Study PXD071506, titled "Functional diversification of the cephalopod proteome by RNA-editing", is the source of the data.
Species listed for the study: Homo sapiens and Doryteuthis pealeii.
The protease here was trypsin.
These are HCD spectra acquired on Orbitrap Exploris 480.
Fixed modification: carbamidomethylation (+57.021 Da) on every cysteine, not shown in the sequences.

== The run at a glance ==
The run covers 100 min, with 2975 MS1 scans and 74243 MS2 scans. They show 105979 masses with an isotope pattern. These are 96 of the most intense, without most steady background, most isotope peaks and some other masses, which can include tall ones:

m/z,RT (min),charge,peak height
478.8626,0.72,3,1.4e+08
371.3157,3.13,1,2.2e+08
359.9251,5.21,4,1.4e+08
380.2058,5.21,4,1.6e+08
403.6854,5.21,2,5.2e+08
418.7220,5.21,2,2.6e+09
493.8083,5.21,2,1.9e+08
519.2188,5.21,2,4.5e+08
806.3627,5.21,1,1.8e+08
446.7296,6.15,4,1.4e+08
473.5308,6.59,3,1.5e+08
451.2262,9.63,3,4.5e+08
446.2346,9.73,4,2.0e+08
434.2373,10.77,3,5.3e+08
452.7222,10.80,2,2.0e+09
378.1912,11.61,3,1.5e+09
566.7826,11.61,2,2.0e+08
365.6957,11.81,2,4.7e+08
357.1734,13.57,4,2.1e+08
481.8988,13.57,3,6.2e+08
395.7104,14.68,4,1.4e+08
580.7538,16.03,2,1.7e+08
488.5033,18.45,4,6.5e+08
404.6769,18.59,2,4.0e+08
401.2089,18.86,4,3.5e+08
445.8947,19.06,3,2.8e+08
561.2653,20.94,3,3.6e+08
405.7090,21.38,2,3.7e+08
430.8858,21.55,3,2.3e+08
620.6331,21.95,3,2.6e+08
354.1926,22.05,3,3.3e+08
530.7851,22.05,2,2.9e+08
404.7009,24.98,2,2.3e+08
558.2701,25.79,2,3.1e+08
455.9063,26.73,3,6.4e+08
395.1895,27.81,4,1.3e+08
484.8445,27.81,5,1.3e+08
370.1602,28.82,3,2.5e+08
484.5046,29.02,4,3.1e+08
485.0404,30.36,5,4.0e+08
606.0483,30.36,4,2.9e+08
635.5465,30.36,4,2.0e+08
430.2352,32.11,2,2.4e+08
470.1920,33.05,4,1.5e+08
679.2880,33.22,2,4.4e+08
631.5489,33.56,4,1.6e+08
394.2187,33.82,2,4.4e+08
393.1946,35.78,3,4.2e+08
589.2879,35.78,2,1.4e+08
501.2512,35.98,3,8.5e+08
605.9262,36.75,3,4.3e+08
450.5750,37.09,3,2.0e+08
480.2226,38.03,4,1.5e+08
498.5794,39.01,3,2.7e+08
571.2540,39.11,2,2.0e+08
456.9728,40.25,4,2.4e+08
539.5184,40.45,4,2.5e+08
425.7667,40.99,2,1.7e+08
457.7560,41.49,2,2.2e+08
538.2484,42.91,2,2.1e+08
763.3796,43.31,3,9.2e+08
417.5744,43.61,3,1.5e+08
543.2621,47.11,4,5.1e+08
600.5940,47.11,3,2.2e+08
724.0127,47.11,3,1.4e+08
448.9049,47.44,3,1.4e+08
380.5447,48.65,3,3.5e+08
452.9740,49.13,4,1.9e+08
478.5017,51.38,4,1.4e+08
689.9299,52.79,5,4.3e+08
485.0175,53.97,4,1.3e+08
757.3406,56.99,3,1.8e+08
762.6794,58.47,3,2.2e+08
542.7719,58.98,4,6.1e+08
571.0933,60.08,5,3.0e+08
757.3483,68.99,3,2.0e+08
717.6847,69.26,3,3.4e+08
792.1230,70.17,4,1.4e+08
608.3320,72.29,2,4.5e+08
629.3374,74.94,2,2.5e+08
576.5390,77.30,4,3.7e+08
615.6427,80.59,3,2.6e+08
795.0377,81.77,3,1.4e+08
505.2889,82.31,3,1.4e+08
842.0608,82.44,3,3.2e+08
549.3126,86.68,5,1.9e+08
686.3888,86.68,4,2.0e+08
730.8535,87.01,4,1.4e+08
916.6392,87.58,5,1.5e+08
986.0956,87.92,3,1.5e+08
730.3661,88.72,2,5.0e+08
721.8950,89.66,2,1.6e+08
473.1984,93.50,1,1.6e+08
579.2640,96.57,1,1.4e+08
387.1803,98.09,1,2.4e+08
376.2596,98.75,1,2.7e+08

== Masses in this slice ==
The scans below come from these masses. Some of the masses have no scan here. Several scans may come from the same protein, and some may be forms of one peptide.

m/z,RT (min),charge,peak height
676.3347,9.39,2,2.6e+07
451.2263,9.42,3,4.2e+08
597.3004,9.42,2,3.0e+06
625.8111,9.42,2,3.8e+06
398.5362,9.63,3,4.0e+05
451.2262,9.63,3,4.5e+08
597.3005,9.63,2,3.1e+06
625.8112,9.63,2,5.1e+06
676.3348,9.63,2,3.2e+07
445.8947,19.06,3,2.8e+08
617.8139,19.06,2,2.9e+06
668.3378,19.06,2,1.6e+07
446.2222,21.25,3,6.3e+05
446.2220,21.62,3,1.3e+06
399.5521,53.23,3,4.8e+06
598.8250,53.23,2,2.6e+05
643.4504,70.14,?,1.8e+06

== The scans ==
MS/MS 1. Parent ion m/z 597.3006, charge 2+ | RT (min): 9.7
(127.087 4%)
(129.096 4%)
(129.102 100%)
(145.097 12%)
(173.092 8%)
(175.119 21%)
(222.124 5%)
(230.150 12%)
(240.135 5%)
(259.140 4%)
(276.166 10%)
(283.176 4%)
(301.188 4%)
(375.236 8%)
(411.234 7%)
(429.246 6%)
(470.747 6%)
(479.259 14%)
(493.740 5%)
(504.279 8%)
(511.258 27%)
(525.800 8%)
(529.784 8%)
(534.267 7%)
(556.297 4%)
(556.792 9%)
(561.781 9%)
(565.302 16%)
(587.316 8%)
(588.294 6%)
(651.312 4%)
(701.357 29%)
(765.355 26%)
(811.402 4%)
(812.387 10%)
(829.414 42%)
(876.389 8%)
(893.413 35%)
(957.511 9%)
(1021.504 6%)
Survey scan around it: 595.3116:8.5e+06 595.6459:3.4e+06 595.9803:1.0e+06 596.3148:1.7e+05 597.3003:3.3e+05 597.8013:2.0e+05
Putative peptide: ATKQNM(ox)EVTR (99%)
Explained peaks:
- a(2), 145.097
- b(2), 173.092
- y(1), 175.119
- internal TK, 230.150
- y(2)-NH3, 259.140
- y(2), 276.166
- b(3)-H2O, 283.176
- b(3), 301.188
- y(3), 375.236
- b(4)-H2O, 411.234
- b(4), 429.246
- y(8)-CH4SO 2+, 479.259
- y(4), 504.279
- y(8) 2+, 511.258
- y(9)-CH4SO 2+, 529.784
- y(9) 2+, 561.781
- p-CH4SO 2+, 565.302
- y(5)-CH4SO, 587.316
- p-H2O 2+, 588.294
- y(5), 651.312
- y(6)-CH4SO, 701.357
- y(6), 765.355
- y(7)-CH4SO, 829.414
- y(7)-NH3, 876.389
- y(7), 893.413
- y(8)-CH4SO, 957.511
- y(8), 1021.504

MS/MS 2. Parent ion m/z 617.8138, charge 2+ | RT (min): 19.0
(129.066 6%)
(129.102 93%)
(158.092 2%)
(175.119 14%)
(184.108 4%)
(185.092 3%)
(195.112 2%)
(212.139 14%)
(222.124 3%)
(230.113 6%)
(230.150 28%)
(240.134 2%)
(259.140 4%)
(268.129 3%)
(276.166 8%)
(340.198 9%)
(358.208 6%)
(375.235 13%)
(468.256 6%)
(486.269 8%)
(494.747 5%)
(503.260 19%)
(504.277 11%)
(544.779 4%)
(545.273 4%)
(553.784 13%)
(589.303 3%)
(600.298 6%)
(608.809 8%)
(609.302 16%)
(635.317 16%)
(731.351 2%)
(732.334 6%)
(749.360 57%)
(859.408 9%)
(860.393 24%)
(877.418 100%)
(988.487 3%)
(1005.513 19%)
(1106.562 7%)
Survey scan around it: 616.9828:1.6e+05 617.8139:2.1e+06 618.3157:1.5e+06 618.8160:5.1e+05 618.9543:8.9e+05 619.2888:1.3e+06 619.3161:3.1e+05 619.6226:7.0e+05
Against scan 1, the neutral mass is about 41.03 Da heavier. Shared peaks include that scan's y(1), y(2), y(3) and y(4).
Putative peptide: GATKQNMEVTR (99%)
Explained peaks:
- b(2), 129.066
- y(1)-NH3, 158.092
- y(1), 175.119
- internal TK-H2O, 212.139
- b(3), 230.113
- internal TK, 230.150
- y(2)-NH3, 259.140
- y(2), 276.166
- b(4)-H2O, 340.198
- b(4), 358.208
- y(3), 375.235
- b(5)-H2O, 468.256
- b(5), 486.269
- y(8)-NH3 2+, 494.747
- y(8) 2+, 503.260
- y(4), 504.277
- y(9)-H2O 2+, 544.779
- y(9)-NH3 2+, 545.273
- y(9) 2+, 553.784
- y(10) 2+, 589.303
- p-H2O 2+, 608.809
- p-NH3 2+, 609.302
- y(5), 635.317
- b(7), 731.351
- y(6)-NH3, 732.334
- y(6), 749.360
- y(7)-H2O, 859.408
- b(8), 860.393
- y(7), 877.418
- y(8)-NH3, 988.487
- y(8), 1005.513
- y(9), 1106.562

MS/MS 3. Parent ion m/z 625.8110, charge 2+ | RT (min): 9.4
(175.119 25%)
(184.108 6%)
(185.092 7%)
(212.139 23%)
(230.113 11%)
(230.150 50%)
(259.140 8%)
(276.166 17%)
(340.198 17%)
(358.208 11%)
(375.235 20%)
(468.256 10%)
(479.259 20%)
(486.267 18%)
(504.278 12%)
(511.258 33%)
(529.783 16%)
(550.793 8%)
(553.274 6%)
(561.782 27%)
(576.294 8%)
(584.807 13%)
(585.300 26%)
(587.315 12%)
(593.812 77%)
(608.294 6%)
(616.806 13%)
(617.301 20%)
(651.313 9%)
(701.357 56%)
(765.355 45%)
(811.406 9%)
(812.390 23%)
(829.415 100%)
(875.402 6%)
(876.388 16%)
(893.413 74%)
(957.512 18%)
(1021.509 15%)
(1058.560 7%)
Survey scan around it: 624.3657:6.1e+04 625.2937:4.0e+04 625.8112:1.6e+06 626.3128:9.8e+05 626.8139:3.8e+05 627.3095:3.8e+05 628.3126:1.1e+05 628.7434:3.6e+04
Relative to scan 2, the neutral mass is about 15.99 Da heavier. Recurring here: scan 2's b(3), b(4), b(5), y(1), y(2), y(3) and y(4). Shifted by that mass: that scan's b(8) to 876.388, y(5) to 651.313, y(6) to 765.355, y(7) to 893.413, y(8) to 1021.509.
Putative peptide: GATKQNM(ox)EVTR (99%)
Explained peaks:
- y(1), 175.119
- internal TK-H2O, 212.139
- b(3), 230.113
- internal TK, 230.150
- y(2)-NH3, 259.140
- y(2), 276.166
- b(4)-H2O, 340.198
- b(4), 358.208
- y(3), 375.235
- b(5)-H2O, 468.256
- y(8)-CH4SO 2+, 479.259
- b(5), 486.267
- y(4), 504.278
- y(8) 2+, 511.258
- y(9)-CH4SO 2+, 529.783
- y(9)-NH3 2+, 553.274
- y(9) 2+, 561.782
- y(5)-CH4SO, 587.315
- p-CH4SO 2+, 593.812
- p-H2O 2+, 616.806
- p-NH3 2+, 617.301
- y(5), 651.313
- y(6)-CH4SO, 701.357
- y(6), 765.355
- b(8)-CH4SO, 812.390
- y(7)-CH4SO, 829.415
- y(7)-H2O, 875.402
- b(8), 876.388
- y(7), 893.413
- y(8)-CH4SO, 957.512
- y(8), 1021.509
- y(9)-CH4SO, 1058.560

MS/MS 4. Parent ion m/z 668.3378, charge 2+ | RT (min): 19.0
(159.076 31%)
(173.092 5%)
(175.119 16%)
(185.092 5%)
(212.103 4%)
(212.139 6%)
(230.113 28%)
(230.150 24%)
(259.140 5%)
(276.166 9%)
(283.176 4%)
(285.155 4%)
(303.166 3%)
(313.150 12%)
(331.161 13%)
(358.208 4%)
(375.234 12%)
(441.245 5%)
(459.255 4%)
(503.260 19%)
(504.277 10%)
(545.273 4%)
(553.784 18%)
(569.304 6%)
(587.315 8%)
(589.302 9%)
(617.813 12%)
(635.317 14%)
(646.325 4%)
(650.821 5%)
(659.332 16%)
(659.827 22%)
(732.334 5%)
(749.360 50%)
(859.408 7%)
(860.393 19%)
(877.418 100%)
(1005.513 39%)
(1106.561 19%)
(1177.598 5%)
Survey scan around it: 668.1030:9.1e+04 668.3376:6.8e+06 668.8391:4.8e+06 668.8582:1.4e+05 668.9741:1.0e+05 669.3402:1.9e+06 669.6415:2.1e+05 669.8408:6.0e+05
Compared with scan 2, this peptide measures about 101.05 Da heavier. The two peak together, so the shorter may have broken off the longer in the ion source. The peaks in common include scan 2's y(5), y(6), y(7), y(8), y(8) 2+, y(9), y(9) 2+ and y(10) 2+. Shifted by that mass: scan 2's b(2) to 230.113 (b(3) here), b(3) to 331.161 (b(4) here), b(4) to 459.255 (b(5) here), b(5) to 587.315 (b(6) here).
Putative peptide: TGATKQNMEVTR (99%)
Explained peaks:
- b(2), 159.076
- internal AT, 173.092
- y(1), 175.119
- b(3)-H2O, 212.103
- internal TK-H2O, 212.139
- b(3), 230.113
- internal TK, 230.150
- y(2)-NH3, 259.140
- y(2), 276.166
- b(6)-H2O 2+, 285.155
- a(4), 303.166
- b(4)-H2O, 313.150
- b(4), 331.161
- y(3)-NH3, 358.208
- y(3), 375.234
- b(5)-H2O, 441.245
- b(5), 459.255
- y(8) 2+, 503.260
- y(4), 504.277
- y(9)-NH3 2+, 545.273
- y(9) 2+, 553.784
- b(6)-H2O, 569.304
- b(6), 587.315
- y(10) 2+, 589.302
- y(11) 2+, 617.813
- y(5), 635.317
- p-H2O 2+, 659.332
- p-NH3 2+, 659.827
- y(6)-NH3, 732.334
- y(6), 749.360
- y(7)-H2O, 859.408
- y(7)-NH3, 860.393
- y(7), 877.418
- y(8), 1005.513
- y(9), 1106.561
- y(10), 1177.598

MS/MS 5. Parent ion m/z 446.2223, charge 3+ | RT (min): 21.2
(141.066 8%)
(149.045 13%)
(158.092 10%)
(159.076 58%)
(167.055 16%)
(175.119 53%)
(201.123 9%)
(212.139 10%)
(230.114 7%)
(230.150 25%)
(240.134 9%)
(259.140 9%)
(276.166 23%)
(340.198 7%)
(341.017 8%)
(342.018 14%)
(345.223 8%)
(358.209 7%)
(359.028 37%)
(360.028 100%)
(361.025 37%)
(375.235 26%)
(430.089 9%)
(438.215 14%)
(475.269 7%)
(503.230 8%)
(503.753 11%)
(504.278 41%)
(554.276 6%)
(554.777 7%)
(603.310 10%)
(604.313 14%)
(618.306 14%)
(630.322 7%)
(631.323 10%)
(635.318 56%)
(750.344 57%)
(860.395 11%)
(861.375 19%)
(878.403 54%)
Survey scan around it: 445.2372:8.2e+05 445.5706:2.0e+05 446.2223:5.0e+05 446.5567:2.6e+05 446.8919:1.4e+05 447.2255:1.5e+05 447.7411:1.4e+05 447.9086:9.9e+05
Relative to scan 4, this peptide measures about 0.98 Da heavier. Recurring here: that scan's b(2), b(3), y(1), y(2), y(3), y(4) and y(5). Shifted by that mass, divided by the ion's charge: that scan's y(6) to 750.344, y(7) to 878.403, y(8) 2+ to 503.753, y(9) 2+ to 554.276, y(11) 2+ to 618.306.
Putative peptide: TGATKQN(deam)MEVTR (99%)
Explained peaks:
- b(2)-H2O, 141.066
- y(1)-NH3, 158.092
- b(2), 159.076
- y(1), 175.119
- internal VT, 201.123
- internal TK-H2O, 212.139
- b(3), 230.114
- internal TK, 230.150
- y(2)-NH3, 259.140
- y(2), 276.166
- y(3)-NH3, 358.209
- y(3), 375.235
- internal KQN(deam)M, 503.230
- y(8) 2+, 503.753
- y(4), 504.278
- y(9) 2+, 554.276
- y(9) 2+ 13C, 554.777
- y(11) 2+, 618.306
- y(5), 635.318
- y(6), 750.344
- y(7)-H2O, 860.395
- y(7)-NH3, 861.375
- y(7), 878.403

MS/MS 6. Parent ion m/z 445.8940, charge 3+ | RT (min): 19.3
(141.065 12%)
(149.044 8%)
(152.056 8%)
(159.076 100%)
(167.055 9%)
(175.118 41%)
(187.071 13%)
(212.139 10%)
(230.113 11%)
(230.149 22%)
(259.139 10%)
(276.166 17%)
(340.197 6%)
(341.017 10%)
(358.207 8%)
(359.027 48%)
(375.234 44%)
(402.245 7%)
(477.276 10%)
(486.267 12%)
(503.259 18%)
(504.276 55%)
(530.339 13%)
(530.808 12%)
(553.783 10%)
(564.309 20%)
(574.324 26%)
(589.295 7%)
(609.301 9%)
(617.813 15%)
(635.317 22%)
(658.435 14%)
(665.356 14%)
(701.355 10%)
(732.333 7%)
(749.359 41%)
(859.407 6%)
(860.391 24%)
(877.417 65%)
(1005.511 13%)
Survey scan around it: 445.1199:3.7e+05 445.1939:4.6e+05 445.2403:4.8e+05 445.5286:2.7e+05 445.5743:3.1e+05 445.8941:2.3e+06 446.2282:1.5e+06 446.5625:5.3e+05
The same neutral mass as scan 4, at another charge and at about the same time. Recurring here: that scan's y(5), y(6), y(7), y(8), y(8) 2+, y(9) 2+, y(10) 2+ and y(11) 2+.
Putative peptide: TGATKQNMEVTR (99%)
Explained peaks:
- b(2)-H2O, 141.065
- b(2), 159.076
- y(1), 175.118
- internal TK-H2O, 212.139
- b(3), 230.113
- internal TK, 230.149
- y(2)-NH3, 259.139
- y(2), 276.166
- y(3)-NH3, 358.207
- y(3), 375.234
- y(4)-H2O, 486.267
- y(8) 2+, 503.259
- y(4), 504.276
- y(9) 2+, 553.783
- y(10) 2+, 589.295
- y(11)-NH3 2+, 609.301
- y(11) 2+, 617.813
- y(5), 635.317
- b(7), 701.355
- y(6)-NH3, 732.333
- y(6), 749.359
- y(7)-H2O, 859.407
- y(7)-NH3, 860.391
- y(7), 877.417
- y(8), 1005.511

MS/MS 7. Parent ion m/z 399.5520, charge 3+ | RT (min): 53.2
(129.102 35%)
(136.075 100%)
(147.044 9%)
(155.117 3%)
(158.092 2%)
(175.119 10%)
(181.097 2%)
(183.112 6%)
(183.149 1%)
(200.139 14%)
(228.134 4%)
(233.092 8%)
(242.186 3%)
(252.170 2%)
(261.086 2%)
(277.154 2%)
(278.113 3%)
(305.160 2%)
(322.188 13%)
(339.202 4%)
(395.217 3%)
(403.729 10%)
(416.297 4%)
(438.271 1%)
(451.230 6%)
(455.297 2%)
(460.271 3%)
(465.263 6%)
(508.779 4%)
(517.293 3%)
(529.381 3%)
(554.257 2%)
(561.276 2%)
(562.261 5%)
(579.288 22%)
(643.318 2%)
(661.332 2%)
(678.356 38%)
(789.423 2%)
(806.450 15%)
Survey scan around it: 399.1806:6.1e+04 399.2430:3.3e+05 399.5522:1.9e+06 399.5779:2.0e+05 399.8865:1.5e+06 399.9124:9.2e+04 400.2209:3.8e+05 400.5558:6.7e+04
Putative peptide: YNLKVQEFR (99%)
Explained peaks:
- imm. Y, 136.075
- y(1)-NH3, 158.092
- y(1), 175.119
- internal NL-CO, 200.139
- internal NL, 228.134
- internal LK, 242.186
- b(2)-NH3, 261.086
- b(2), 278.113
- y(2)-NH3, 305.160
- y(2), 322.188
- y(6)-NH3 2+, 395.217
- y(6) 2+, 403.729
- y(3), 451.230
- internal NLKV, 455.297
- y(7) 2+, 460.271
- y(8)-NH3 2+, 508.779
- y(8) 2+, 517.293
- y(4)-H2O, 561.276
- y(4)-NH3, 562.261
- y(4), 579.288
- y(5)-NH3, 661.332
- y(5), 678.356
- y(6)-NH3, 789.423
- y(6), 806.450

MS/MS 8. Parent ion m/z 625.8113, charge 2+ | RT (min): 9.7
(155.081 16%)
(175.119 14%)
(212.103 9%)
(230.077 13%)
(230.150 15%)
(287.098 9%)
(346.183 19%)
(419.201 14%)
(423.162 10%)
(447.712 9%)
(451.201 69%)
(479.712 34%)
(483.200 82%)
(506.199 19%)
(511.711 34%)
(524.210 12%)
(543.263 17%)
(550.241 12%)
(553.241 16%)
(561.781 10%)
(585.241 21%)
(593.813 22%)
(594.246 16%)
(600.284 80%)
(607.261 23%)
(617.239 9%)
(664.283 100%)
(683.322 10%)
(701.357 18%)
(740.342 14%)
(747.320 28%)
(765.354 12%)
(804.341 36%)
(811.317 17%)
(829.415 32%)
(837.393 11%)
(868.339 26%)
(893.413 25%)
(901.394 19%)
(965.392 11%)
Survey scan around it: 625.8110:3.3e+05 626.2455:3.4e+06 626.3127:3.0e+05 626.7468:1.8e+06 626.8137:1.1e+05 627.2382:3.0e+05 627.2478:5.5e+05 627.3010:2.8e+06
The same precursor as scan 3 and at about the same time. Recurring here: that scan's y(1), y(6), y(7) and y(9) 2+.
Putative peptide: GATKQNM(ox)EVTR (85%)
Explained peaks:
- y(1), 175.119
- b(3)-H2O, 212.103
- b(9)-NH3 2+, 479.712
- y(9) 2+, 561.781
- p-CH4SO 2+, 593.813
- y(6)-CH4SO, 701.357
- y(6), 765.354
- y(7)-CH4SO, 829.415
- y(7), 893.413

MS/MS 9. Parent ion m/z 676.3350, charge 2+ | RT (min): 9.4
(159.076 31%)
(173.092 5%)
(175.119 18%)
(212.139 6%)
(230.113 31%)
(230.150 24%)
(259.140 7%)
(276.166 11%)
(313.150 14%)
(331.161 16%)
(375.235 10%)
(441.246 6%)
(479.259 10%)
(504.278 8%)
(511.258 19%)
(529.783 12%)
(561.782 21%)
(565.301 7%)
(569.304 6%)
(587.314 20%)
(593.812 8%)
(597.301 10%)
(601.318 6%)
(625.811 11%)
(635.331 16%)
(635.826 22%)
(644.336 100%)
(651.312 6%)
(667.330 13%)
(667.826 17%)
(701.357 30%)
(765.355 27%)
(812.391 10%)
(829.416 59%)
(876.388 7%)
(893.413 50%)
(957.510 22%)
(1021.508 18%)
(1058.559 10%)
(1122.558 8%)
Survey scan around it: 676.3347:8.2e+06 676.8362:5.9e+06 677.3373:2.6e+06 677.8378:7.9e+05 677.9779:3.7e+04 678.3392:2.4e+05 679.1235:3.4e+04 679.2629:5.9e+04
Compared with scan 4, this peptide measures about 15.99 Da heavier. Shared peaks include scan 4's b(2), b(3), b(4), b(6), y(1), y(2), y(3) and y(4). Moved by the same mass, divided by the ion's charge: that scan's y(5) to 651.312, y(6) to 765.355, y(7) to 893.413, y(8) to 1021.508, y(8) 2+ to 511.258.
Putative peptide: TGATKQNM(ox)EVTR (99%)
Explained peaks:
- b(2), 159.076
- internal AT, 173.092
- y(1), 175.119
- internal TK-H2O, 212.139
- b(3), 230.113
- internal TK, 230.150
- y(2)-NH3, 259.140
- y(2), 276.166
- b(4)-H2O, 313.150
- b(4), 331.161
- y(3), 375.235
- b(5)-H2O, 441.246
- y(8)-CH4SO 2+, 479.259
- y(4), 504.278
- y(8) 2+, 511.258
- y(9)-CH4SO 2+, 529.783
- y(9) 2+, 561.782
- y(10)-CH4SO 2+, 565.301
- b(6)-H2O, 569.304
- b(6), 587.314
- y(11)-CH4SO 2+, 593.812
- y(10) 2+, 597.301
- y(11) 2+, 625.811
- p-CH4SO 2+, 644.336
- y(5), 651.312
- p-H2O 2+, 667.330
- p-NH3 2+, 667.826
- b(7), 701.357
- y(6), 765.355
- y(7)-CH4SO, 829.416
- y(7)-NH3, 876.388
- y(7), 893.413
- y(8)-CH4SO, 957.510
- y(8), 1021.508
- y(9)-CH4SO, 1058.559
- y(9), 1122.558

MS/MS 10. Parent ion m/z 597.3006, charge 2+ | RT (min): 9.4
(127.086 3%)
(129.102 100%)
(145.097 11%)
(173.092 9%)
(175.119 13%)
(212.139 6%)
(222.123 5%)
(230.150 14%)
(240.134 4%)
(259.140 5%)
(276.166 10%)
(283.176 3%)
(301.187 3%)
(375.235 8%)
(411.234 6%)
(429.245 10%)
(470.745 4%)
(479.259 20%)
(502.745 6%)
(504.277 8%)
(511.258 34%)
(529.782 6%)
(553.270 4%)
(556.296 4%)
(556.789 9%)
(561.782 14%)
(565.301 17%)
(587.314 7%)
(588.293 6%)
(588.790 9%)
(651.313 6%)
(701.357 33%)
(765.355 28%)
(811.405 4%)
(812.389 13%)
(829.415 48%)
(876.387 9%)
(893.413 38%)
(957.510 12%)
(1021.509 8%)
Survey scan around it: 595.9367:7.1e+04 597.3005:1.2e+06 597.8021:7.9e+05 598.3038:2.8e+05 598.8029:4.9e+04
The same precursor as scan 1 and at about the same time. Recurring here: that scan's y(3), y(4), y(5), y(6), y(7), y(8), y(8) 2+ and y(9) 2+.
Putative peptide: ATKQNM(ox)EVTR (99%)
Explained peaks:
- a(2), 145.097
- b(2), 173.092
- y(1), 175.119
- internal TK-H2O, 212.139
- internal TK, 230.150
- y(2)-NH3, 259.140
- y(2), 276.166
- b(3)-H2O, 283.176
- b(3), 301.187
- y(3), 375.235
- b(4)-H2O, 411.234
- b(4), 429.245
- y(8)-CH4SO 2+, 479.259
- y(8)-NH3 2+, 502.745
- y(4), 504.277
- y(8) 2+, 511.258
- y(9)-CH4SO 2+, 529.782
- y(9)-NH3 2+, 553.270
- y(9) 2+, 561.782
- p-CH4SO 2+, 565.301
- y(5)-CH4SO, 587.314
- p-H2O 2+, 588.293
- p-NH3 2+, 588.790
- y(5), 651.313
- y(6)-CH4SO, 701.357
- y(6), 765.355
- y(7)-CH4SO, 829.415
- y(7)-NH3, 876.387
- y(7), 893.413
- y(8)-CH4SO, 957.510
- y(8), 1021.509

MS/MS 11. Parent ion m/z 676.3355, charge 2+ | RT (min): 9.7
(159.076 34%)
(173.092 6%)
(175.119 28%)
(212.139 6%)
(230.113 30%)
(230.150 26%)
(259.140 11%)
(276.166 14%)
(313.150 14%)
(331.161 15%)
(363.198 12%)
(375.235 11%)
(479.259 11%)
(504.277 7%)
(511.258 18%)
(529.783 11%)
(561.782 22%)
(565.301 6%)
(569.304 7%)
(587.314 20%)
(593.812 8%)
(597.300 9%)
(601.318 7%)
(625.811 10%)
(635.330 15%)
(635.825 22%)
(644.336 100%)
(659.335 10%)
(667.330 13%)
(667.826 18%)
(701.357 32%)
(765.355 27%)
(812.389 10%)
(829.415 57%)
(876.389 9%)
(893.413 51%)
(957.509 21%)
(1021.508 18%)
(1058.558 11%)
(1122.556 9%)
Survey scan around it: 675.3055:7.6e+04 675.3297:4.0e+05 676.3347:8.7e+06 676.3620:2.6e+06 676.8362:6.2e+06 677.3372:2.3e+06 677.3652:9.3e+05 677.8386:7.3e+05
The same precursor as scan 9 and at about the same time. Recurring here: that scan's y(6), y(7), y(8), y(8) 2+, y(9), y(9) 2+, y(10) 2+ and y(11) 2+.
Putative peptide: TGATKQNM(ox)EVTR (99%)
Explained peaks:
- b(2), 159.076
- internal AT, 173.092
- y(1), 175.119
- internal TK-H2O, 212.139
- b(3), 230.113
- internal TK, 230.150
- y(2)-NH3, 259.140
- y(2), 276.166
- b(4)-H2O, 313.150
- b(4), 331.161
- y(3), 375.235
- y(8)-CH4SO 2+, 479.259
- y(4), 504.277
- y(8) 2+, 511.258
- y(9)-CH4SO 2+, 529.783
- y(9) 2+, 561.782
- y(10)-CH4SO 2+, 565.301
- b(6)-H2O, 569.304
- b(6), 587.314
- y(11)-CH4SO 2+, 593.812
- y(10) 2+, 597.300
- y(11) 2+, 625.811
- p-CH4SO 2+, 644.336
- p-H2O 2+, 667.330
- p-NH3 2+, 667.826
- b(7), 701.357
- y(6), 765.355
- y(7)-CH4SO, 829.415
- y(7)-NH3, 876.389
- y(7), 893.413
- y(8)-CH4SO, 957.509
- y(8), 1021.508
- y(9)-CH4SO, 1058.558
- y(9), 1122.556

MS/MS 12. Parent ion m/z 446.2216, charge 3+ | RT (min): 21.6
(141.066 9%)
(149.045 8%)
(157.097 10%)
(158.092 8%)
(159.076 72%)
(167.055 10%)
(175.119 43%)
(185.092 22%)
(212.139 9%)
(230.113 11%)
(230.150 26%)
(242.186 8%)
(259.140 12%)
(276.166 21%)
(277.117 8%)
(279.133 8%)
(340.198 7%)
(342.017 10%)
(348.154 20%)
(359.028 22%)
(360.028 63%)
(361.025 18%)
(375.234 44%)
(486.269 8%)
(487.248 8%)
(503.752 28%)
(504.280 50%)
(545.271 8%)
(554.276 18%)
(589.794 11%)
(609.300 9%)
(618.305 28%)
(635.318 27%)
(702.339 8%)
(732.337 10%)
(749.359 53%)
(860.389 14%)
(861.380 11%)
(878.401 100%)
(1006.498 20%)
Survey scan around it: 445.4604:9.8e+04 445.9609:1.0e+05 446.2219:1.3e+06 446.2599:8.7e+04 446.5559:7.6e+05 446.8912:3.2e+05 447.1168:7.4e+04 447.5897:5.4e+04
The same precursor as scan 5 and at about the same time. A modification may sit on another residue here, which would move the fragments between the two sites. Shared peaks include that scan's y(2), y(3), y(4), y(5), y(7), y(8) 2+, y(9) 2+ and y(11) 2+.
Putative peptide: TGATKQ(deam)NMEVTR (98%)
Explained peaks:
- b(2)-H2O, 141.066
- y(1)-NH3, 158.092
- b(2), 159.076
- y(1), 175.119
- internal TK-H2O, 212.139
- b(3), 230.113
- internal TK, 230.150
- y(2)-NH3, 259.140
- y(2), 276.166
- y(3), 375.234
- y(4)-H2O, 486.269
- y(4)-NH3, 487.248
- y(8) 2+, 503.752
- y(4), 504.280
- y(9)-H2O 2+, 545.271
- y(9) 2+, 554.276
- y(10) 2+, 589.794
- y(11)-H2O 2+, 609.300
- y(11) 2+, 618.305
- y(5), 635.318
- b(7), 702.339
- y(6)-NH3, 732.337
- y(6), 749.359
- y(7)-H2O, 860.389
- y(7)-NH3, 861.380
- y(7), 878.401
- y(8), 1006.498

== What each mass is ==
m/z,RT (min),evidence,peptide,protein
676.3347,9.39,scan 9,TGATKQNM(ox)EVTR,70 kDa neurofilament protein (Q01241)
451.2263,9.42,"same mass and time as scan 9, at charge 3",TGATKQNM(ox)EVTR,70 kDa neurofilament protein (Q01241)
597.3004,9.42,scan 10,ATKQNM(ox)EVTR,70 kDa neurofilament protein (Q01241)
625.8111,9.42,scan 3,GATKQNM(ox)EVTR,70 kDa neurofilament protein (Q01241)
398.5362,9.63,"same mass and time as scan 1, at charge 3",ATKQNM(ox)EVTR,70 kDa neurofilament protein (Q01241)
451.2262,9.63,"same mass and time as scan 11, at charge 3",TGATKQNM(ox)EVTR,70 kDa neurofilament protein (Q01241)
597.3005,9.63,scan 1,ATKQNM(ox)EVTR,70 kDa neurofilament protein (Q01241)
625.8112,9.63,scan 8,GATKQNM(ox)EVTR,70 kDa neurofilament protein (Q01241)
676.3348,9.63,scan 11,TGATKQNM(ox)EVTR,70 kDa neurofilament protein (Q01241)
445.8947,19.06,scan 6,TGATKQNMEVTR,70 kDa neurofilament protein (Q01241)
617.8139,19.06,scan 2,GATKQNMEVTR,70 kDa neurofilament protein (Q01241)
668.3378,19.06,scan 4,TGATKQNMEVTR,70 kDa neurofilament protein (Q01241)
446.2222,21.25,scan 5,TGATKQN(deam)MEVTR,70 kDa neurofilament protein (Q01241)
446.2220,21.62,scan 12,TGATKQ(deam)NMEVTR,70 kDa neurofilament protein (Q01241)
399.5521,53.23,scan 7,YNLKVQEFR,70 kDa neurofilament protein (Q01241)
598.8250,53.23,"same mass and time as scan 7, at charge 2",YNLKVQEFR,70 kDa neurofilament protein (Q01241)
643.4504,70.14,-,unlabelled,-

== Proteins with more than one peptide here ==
- Scans 1, 2, 3, 4, 5, 6, 7, 8, 9, 10, 11 and 12: 4 peptides of 70 kDa neurofilament protein (Q01241, Doryteuthis pealeii). These scans cover residues 329-349 of its 615 residues.